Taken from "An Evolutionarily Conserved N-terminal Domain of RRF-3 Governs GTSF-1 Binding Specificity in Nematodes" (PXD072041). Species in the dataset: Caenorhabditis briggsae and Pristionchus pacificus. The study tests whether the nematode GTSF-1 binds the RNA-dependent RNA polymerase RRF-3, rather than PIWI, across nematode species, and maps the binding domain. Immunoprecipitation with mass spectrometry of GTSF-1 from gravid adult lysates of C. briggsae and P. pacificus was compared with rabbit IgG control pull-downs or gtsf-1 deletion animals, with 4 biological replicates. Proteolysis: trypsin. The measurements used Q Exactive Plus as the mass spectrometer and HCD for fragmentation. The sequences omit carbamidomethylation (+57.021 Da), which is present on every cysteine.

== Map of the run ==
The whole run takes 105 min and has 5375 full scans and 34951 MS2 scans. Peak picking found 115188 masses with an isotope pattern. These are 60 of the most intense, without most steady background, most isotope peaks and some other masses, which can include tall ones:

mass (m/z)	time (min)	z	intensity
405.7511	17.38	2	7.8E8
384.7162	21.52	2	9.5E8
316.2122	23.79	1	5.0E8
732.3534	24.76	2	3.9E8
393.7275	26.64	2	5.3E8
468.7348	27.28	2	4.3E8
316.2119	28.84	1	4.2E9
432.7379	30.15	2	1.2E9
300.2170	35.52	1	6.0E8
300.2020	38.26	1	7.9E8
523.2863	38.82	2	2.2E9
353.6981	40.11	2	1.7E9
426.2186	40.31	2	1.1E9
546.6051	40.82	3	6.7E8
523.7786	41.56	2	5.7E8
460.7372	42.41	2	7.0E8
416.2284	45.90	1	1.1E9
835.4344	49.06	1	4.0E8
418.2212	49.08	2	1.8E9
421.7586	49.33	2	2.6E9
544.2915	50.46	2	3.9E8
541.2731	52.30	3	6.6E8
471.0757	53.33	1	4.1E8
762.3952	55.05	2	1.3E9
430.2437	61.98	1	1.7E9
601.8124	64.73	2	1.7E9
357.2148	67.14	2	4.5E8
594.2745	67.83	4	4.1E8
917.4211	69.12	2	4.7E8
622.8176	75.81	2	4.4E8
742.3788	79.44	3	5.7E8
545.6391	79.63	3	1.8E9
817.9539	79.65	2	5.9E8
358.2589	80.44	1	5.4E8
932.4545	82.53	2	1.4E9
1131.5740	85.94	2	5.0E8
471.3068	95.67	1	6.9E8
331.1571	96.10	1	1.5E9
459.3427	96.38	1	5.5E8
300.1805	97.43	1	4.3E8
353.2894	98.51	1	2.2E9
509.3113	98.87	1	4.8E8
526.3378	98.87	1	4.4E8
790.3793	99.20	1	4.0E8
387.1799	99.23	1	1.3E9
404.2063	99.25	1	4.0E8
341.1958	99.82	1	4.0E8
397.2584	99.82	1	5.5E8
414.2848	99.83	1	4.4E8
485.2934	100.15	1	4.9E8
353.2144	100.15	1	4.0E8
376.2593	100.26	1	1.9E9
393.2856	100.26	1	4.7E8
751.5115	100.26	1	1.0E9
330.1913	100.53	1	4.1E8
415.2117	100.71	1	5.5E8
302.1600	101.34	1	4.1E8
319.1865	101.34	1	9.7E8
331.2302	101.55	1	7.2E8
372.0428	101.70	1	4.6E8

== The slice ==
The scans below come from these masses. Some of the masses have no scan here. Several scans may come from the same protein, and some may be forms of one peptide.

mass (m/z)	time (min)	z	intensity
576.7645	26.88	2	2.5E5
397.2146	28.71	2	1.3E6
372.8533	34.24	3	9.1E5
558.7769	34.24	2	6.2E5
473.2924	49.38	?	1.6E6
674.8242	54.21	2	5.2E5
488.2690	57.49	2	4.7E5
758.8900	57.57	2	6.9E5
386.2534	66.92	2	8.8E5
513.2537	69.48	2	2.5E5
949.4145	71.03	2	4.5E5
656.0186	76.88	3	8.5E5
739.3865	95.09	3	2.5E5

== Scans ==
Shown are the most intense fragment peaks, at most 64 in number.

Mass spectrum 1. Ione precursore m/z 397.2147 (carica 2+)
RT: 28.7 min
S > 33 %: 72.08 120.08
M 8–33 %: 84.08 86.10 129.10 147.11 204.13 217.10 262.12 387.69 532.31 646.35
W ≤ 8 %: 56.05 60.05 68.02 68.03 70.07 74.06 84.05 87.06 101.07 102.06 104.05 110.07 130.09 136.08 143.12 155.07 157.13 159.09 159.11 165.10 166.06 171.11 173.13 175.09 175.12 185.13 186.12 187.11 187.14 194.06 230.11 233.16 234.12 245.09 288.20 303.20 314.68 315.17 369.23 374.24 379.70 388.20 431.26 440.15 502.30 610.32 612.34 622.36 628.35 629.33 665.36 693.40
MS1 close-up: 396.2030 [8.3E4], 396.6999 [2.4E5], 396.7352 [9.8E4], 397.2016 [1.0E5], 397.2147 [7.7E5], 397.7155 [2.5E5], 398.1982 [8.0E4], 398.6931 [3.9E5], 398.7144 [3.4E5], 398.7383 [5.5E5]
Peaks accounted for: F immonium (120.08); V immonium (72.08); K-NH3 immonium (84.08); y1-H2O (129.10); y2 (204.13); y6 (532.31); b2 (262.12); y1 (147.11); y7 (646.35); y7-NH3 (629.33); b2-NH3 (245.09); y5 (431.26); int(AV-CO) (143.12); y1-NH3 (130.09); y2-H2O (186.12); y3 (303.20); int(AV) (171.11); a2 (234.12); T immonium (74.06); y7-H2O 2+ (314.68); int(TGA) (230.11); y7-H2O (628.35); y2-NH3 (187.11); y7-NH3 2+ (315.17); y4 (374.24); N immonium (87.06)
Sequence: FNTGAVGK, probability 0.99

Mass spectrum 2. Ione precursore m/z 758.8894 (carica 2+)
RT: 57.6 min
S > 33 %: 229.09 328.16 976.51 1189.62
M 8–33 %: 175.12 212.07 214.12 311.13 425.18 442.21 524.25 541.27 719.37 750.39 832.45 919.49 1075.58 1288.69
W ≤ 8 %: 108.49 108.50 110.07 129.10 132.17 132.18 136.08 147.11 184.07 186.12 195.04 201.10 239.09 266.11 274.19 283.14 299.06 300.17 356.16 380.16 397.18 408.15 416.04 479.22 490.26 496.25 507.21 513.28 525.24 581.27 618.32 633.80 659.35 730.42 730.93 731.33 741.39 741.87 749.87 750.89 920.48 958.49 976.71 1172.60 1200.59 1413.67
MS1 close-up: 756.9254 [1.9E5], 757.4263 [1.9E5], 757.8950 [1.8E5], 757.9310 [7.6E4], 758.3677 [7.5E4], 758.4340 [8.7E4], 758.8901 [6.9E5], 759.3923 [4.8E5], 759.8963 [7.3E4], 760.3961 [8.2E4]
Peaks accounted for: y9 (976.51); b2 (229.09); y11 (1189.62); b3 (328.16); y10 (1075.58); y6 (719.37); b4 (442.21); b5 (541.27); b4-NH3 (425.18); y8 (919.49); y12 (1288.69); b2-NH3 (212.07); y7 (832.45); b5-NH3 (524.25); b3-NH3 (311.13); y1 (175.12); int(NV) (214.12); y11-NH3 (1172.60); y5 (618.32); a3 (300.17); y2 (274.19); a2 (201.10); y4 (490.26); int(NV-CO) (186.12); y9-H2O (958.49); b6-NH3 (581.27); a5 (513.28)
Sequence: NNVNVGSLTQSEVR, probability 0.99

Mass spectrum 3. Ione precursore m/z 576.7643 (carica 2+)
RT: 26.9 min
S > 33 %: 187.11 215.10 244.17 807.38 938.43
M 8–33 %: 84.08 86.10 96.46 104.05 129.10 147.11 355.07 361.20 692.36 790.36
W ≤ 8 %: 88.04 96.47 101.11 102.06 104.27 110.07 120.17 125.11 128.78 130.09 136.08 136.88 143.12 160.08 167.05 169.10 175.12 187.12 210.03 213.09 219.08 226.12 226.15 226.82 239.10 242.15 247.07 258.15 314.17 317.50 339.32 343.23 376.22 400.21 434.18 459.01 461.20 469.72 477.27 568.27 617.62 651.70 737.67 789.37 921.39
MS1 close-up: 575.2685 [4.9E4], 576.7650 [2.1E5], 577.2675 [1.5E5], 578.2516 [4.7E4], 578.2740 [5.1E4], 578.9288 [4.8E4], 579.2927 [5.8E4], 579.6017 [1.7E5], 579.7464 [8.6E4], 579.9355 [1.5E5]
Peaks accounted for: a2 (187.11); y8 (938.43); b2 (215.10); y7 (807.38); M immonium (104.05); y1-H2O (129.10); y6 (692.36); y1 (147.11); K-NH3 immonium (84.08); y7-NH3 (790.36); int(MD) (247.07); a1 (88.04); y8-NH3 2+ (461.20); y3 (376.22); y8 2+ (469.72); y1-NH3 (130.09); y7-H2O (789.37); y2-NH3 (258.15); y4 (477.27); y8-NH3 (921.39); K immonium (101.11); int(MD-CO) (219.08)
Sequence: DVMDNTTTQK, probability 0.99

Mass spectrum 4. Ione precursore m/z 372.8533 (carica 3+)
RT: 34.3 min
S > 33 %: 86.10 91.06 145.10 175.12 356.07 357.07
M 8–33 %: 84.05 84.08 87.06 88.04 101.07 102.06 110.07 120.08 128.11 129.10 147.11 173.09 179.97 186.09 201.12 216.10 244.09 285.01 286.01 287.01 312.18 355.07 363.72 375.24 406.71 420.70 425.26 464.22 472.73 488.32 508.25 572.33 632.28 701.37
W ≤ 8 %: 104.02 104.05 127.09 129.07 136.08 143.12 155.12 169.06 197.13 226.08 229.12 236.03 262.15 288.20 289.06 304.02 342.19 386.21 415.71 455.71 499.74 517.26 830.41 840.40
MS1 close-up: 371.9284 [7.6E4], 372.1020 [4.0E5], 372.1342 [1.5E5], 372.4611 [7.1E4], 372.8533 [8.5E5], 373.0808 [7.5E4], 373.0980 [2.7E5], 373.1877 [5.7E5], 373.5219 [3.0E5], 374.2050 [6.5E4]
Peaks accounted for: a2 (145.10); L/I immonium (86.10); y1 (175.12); y2 (312.18); b2 (173.09); F immonium (120.08); E-H2O immonium (84.05); y4 (572.33); y5 (701.37); E immonium (102.06); y7 2+ (472.73); y3 (425.26); y6-H2O 2+ (406.71); int(NE) (244.09); int(NE-CO) (216.10); N immonium (87.06); H immonium (110.07); int(AN) (186.09); y8 2+ (508.25); y7-NH3 2+ (464.22); y6 2+ (415.71); int(NE-H2O) (226.08); y8-NH3 2+ (499.74); y5-H2O 2+ (342.19)
Sequence: TANEEFIHR, probability 0.99

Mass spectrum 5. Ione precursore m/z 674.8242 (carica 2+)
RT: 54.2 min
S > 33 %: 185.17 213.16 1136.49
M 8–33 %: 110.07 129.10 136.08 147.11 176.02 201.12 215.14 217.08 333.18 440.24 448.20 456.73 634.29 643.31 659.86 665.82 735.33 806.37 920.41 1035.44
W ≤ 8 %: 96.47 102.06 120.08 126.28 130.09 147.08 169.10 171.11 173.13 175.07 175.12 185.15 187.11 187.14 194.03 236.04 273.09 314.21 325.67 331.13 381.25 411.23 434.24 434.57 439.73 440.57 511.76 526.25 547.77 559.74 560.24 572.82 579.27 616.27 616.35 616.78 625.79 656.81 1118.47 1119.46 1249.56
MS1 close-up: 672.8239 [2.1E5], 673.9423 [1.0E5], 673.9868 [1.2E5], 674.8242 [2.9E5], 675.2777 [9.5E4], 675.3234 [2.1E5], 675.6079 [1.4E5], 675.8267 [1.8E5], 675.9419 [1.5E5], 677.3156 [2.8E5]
Peaks accounted for: a2 (185.17); y10 (1136.49); b2 (213.16); y6 (735.33); y9 (1035.44); prec-H2O 2+ (665.82); y8 (920.41); y7 (806.37); y5 (634.29); y1 (147.11); y1-H2O (129.10); y3 (333.18); int(LT) (215.14); int(TD) (217.08); y4 (448.20); y10-NH3 (1119.46); b3 (314.21); int(TDN) (331.13); y10-H2O 2+ isotope (560.24); y10-H2O 2+ (559.74); y1-NH3 (130.09); int(LT-CO) (187.14); b4-H2O (411.23); y10-H2O (1118.47); y11 (1249.56); y5-H2O (616.27); E immonium (102.06); b5-NH3 (526.25)
Sequence: VLTDNATWDGEK, probability 0.99

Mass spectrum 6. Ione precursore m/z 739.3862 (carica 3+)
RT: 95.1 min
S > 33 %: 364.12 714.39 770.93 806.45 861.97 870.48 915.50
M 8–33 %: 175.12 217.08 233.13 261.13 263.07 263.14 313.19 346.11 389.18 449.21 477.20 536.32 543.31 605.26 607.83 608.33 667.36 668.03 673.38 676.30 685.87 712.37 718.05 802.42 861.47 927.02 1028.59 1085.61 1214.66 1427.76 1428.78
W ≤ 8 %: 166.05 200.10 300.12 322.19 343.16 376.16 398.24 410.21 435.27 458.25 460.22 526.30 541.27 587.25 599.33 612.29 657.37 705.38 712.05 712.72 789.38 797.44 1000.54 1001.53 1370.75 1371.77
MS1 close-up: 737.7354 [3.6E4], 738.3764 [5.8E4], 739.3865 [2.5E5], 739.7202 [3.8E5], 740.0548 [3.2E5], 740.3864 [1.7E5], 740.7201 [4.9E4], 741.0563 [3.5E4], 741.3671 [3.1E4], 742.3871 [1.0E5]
Peaks accounted for: b3 (364.12); y13 2+ (714.39); y15 2+ (806.45); y16-NH3 2+ (861.97); y16 2+ (870.48); y14 2+ (770.93); y7 (915.50); y10 (1214.66); y9 (1085.61); y17 2+ (927.02); y6 (802.42); y16-H2O 2+ (861.47); y5 (673.38); int(M[+15.9949]I-CO) (233.13); prec-CH4SO 3+ (718.05); y12 2+ (685.87); b4 (477.20); y13 (1427.76); b2 (217.08); b6 (676.30); a4 (449.21); int(IQA) (313.19); y9 2+ (543.31); y10 2+ isotope (608.33); y4 (536.32); b5 (605.26); y1 (175.12); y10 2+ (607.83); y18 3+ (667.36); b3-H2O (346.11); int(DM[+15.9949]) (263.07); y8 (1028.59); int(M[+15.9949]I) (261.13); int(M[+15.9949]IQ) (389.18); int(QA) (200.10); y2 (322.19); b5-CH4SO (541.27); y12 (1370.75); b7 (789.38); y7 2+ (458.25); y13-H2O 2+ (705.38); b3-CH4SO (300.12); y18 2+ (1000.54); int(DM[+15.9949]I) (376.16); y3 (435.27); b5-H2O (587.25); y11 2+ (657.37); int(M[+15.9949]IQA) (460.22); y15-H2O 2+ (797.44); int(GGVE) (343.16)
Sequence: TDM[+15.9949]IQALGGVEGILEHTLFR, probability 0.99

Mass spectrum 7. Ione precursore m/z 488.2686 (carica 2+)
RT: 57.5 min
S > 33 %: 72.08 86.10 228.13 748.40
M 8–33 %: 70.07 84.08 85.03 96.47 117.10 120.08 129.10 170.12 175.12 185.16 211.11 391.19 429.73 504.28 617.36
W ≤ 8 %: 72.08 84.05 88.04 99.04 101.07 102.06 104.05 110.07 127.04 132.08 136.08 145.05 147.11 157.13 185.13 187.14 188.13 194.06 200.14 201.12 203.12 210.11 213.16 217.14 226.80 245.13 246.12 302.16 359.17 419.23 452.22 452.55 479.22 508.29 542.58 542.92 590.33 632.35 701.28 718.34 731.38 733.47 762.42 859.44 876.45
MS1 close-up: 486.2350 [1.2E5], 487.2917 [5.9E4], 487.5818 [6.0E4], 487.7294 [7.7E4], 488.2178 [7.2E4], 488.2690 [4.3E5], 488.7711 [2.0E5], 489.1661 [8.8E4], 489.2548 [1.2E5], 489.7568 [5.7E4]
Peaks accounted for: V immonium (72.08); L/I immonium (86.10); y6 (748.40); b2 (228.13); y5 (617.36); b2-NH3 (211.11); y1 (175.12); y7-H2O 2+ (429.73); y4 (504.28); y3 (391.19); y7-NH3 (859.44); Q immonium (101.07); M immonium (104.05); b3 (359.17); y7 (876.45); E-H2O immonium (84.05); E immonium (102.06); int(LS) (201.12); a2 (200.14); y6-NH3 (731.38)
Sequence: VQMLLSER, probability 0.95

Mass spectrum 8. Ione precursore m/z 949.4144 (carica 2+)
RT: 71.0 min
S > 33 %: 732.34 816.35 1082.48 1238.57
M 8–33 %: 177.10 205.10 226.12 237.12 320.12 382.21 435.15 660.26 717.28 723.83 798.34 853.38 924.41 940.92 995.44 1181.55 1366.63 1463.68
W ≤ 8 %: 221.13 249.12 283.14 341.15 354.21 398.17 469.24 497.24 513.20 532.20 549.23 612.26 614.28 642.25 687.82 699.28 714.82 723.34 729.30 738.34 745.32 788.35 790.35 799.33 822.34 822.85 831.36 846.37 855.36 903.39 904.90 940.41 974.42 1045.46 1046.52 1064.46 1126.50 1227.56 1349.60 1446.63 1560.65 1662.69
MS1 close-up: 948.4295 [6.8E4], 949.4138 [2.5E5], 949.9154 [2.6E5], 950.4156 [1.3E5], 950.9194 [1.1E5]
Peaks accounted for: y10 (1082.48); y14 2+ (732.34); y12 (1238.57); b8 (816.35); int(PQ) (226.12); y14 (1463.68); y9 (995.44); a2 (177.10); b2 (205.10); y8 (924.41); b4 (435.15); y11 (1181.55); b6 (660.26); b3 (320.12); int(PQGV) (382.21); y2 (237.12); b7 (717.28); y14-NH3 2+ (723.83); y7 (853.38); prec-H2O 2+ isotope (940.92); y13 (1366.63); b8-H2O (798.34); b16 2+ (831.36); int(PQG) (283.14); b8-NH3 (799.33); y6 (738.34); b5 (532.20); y14-H2O 2+ (723.34); y10-H2O (1064.46); int(TF) (249.12); b9 (903.39); b15 (1560.65); b17 2+ (904.90); int(DPQG) (398.17); int(PQGVS) (469.24); prec-H2O 2+ (940.41); b10 (974.42); int(DPQ) (341.15); y13-NH3 (1349.60); b16-NH3 2+ (822.85); b6-H2O (642.25); b11 (1045.46); int(TF-CO) (221.13); b7-H2O (699.28)
Sequence: GFDDPQGVSAADREDTFA, probability 0.99

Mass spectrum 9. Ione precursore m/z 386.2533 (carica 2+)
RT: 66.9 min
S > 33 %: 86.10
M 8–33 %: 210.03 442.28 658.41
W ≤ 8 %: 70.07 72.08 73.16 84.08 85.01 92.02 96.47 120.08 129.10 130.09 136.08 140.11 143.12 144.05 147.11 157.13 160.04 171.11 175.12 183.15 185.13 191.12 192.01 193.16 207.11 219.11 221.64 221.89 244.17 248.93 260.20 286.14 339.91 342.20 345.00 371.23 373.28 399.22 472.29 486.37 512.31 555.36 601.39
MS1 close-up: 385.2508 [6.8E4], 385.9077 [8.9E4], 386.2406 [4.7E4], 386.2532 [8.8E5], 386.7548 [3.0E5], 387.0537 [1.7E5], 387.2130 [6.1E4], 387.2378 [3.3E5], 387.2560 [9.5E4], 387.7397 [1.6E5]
Peaks accounted for: L/I immonium (86.10); y6 (658.41); y2 (260.20); b2 (171.11); b4 (399.22); b3 (286.14); y1 (147.11); y5 (601.39); a2 (143.12); y4 (486.37); y1-H2O (129.10); y1-NH3 (130.09); b5 (512.31); y3 (373.28); K-NH3 immonium (84.08); int(DLI) (342.20); a4 (371.23)
Sequence: LGDLILK, probability 0.99

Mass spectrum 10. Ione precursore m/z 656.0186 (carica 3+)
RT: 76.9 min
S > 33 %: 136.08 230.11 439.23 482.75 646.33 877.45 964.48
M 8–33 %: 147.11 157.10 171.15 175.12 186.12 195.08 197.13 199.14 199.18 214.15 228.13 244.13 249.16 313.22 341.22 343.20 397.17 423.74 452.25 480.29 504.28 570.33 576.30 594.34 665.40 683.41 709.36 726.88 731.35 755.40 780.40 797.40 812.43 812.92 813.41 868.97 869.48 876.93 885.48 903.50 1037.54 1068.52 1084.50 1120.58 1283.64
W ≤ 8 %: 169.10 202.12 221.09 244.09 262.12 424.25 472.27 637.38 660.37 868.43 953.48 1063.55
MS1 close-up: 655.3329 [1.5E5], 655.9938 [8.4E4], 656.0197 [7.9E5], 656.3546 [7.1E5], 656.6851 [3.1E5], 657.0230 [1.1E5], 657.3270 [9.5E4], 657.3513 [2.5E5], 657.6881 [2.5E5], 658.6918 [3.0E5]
Peaks accounted for: y8 (877.45); b2 (230.11); y9 (964.48); y8 2+ (439.23); Y immonium (136.08); y9 2+ (482.75); y11 (1120.58); b9 (903.50); y12 (1283.64); int(IGGL) (341.22); y4 (480.29); b7 (683.41); int(IGG) (228.13); y7 (780.40); y5 (594.34); y17 2+ isotope (869.48); y6 (709.36); b9-H2O (885.48); b6 (570.33); y1 (147.11); y17 2+ (868.97); b7-H2O (665.40); b3 (343.20); int(GVS) (244.13); int(GV) (157.10); y16 2+ (812.43); y10 (1063.55); int(YG) (221.09); int(PA) (169.10); a2 (202.12)
Sequence: TQIGGLLYGVSPADNPHVK, probability 0.99

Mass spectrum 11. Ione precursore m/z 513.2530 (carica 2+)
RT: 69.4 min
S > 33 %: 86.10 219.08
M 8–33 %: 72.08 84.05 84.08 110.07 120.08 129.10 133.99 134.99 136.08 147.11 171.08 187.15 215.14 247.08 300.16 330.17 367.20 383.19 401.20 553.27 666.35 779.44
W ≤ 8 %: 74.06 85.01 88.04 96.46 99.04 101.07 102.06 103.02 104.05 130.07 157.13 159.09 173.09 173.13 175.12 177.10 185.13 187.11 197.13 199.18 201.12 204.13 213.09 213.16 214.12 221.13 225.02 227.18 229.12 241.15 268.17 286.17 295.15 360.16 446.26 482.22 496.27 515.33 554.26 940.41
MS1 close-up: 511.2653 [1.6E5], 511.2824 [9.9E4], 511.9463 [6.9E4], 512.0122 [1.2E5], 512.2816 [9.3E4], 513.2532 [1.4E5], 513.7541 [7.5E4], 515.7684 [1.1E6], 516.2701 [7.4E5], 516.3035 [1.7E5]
Peaks accounted for: L/I immonium (86.10); a2 (219.08); b2 (247.08); y6 (666.35); y1-H2O (129.10); y7 (779.44); Y immonium (136.08); y5 (553.27); y3 (367.20); K-NH3 immonium (84.08); y1 (147.11); int(LAD) (300.16); int(LA) (185.13); y4 (482.22); int(IL-CO) (199.18); int(LA-CO) (157.13); y2 (204.13); b3 (360.16); y2-NH3 (187.11); M immonium (104.05); a1 (88.04); int(IL) (227.18)
Sequence: DMILADYGK, probability 0.99

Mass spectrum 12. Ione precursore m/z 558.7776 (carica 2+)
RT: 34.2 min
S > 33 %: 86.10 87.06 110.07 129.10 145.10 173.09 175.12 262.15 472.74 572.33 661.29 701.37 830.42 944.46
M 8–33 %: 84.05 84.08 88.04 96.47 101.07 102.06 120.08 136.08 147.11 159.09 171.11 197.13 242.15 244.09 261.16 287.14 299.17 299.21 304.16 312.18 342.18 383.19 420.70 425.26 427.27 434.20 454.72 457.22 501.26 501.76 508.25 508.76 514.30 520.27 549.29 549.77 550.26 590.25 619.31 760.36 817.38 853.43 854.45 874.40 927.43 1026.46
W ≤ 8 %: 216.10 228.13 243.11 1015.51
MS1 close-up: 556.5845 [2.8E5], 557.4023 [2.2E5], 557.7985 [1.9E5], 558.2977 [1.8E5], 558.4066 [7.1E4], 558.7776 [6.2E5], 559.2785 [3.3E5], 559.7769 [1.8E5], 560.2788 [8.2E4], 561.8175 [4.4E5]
The same neutral mass as scan 4, in a different charge state and at about the same time. Shared peaks include scan 4's b2, y1, y2, y3, y4, y5, y7 2+ and y8 2+.
Peaks accounted for: L/I immonium (86.10); a2 (145.10); b2 (173.09); y7 (944.46); y1 (175.12); y7 2+ (472.74); y5 (701.37); N immonium (87.06); H immonium (110.07); y4 (572.33); y6 (830.42); y2 (312.18); y8 2+ (508.25); y3 (425.26); prec-NH3 2+ (550.26); int(NE) (244.09); prec-H2O 2+ (549.77); b3 (287.14); E immonium (102.06); E-H2O immonium (84.05); F immonium (120.08); y7-NH3 (927.43); int(NE-CO) (216.10)
Sequence: TANEEFIHR, probability 0.99

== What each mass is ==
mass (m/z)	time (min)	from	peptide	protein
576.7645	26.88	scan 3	DVMDNTTTQK	MPN domain-containing protein (A0A8R1UFC7)
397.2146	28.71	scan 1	FNTGAVGK	MPN domain-containing protein (A0A8R1UFC7)
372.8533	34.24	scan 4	TANEEFIHR	MPN domain-containing protein (A0A8R1UFC7)
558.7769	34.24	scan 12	TANEEFIHR	MPN domain-containing protein (A0A8R1UFC7)
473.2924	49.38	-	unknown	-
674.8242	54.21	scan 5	VLTDNATWDGEK	MPN domain-containing protein (A0A8R1UFC7)
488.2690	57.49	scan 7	VQMLLSER	MPN domain-containing protein (A0A8R1UFC7)
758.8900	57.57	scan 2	NNVNVGSLTQSEVR	MPN domain-containing protein (A0A8R1UFC7)
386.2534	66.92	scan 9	LGDLILK	MPN domain-containing protein (A0A8R1UFC7)
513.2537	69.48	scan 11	DMILADYGK	MPN domain-containing protein (A0A8R1UFC7)
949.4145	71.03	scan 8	GFDDPQGVSAADREDTFA	MPN domain-containing protein (A0A8R1UFC7)
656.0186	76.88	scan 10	TQIGGLLYGVSPADNPHVK	MPN domain-containing protein (A0A8R1UFC7)
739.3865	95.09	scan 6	TDM[+15.9949]IQALGGVEGILEHTLFR	MPN domain-containing protein (A0A8R1UFC7)

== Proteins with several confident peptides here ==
- Scans 1, 2, 3, 4, 5, 6, 7, 8, 9, 10, 11 and 12: 11 peptides of MPN domain-containing protein (WBGene00114958, A0A8R1UFC7, Pristionchus pacificus). These scans cover residues 624-631, 1210-1218, 1481-1500, 1659-1668, 1911-1917, 1994-2002, 2004-2017, 2131-2149, 2208-2219, 2268-2275 and 2328-2345 of its 2345 residues.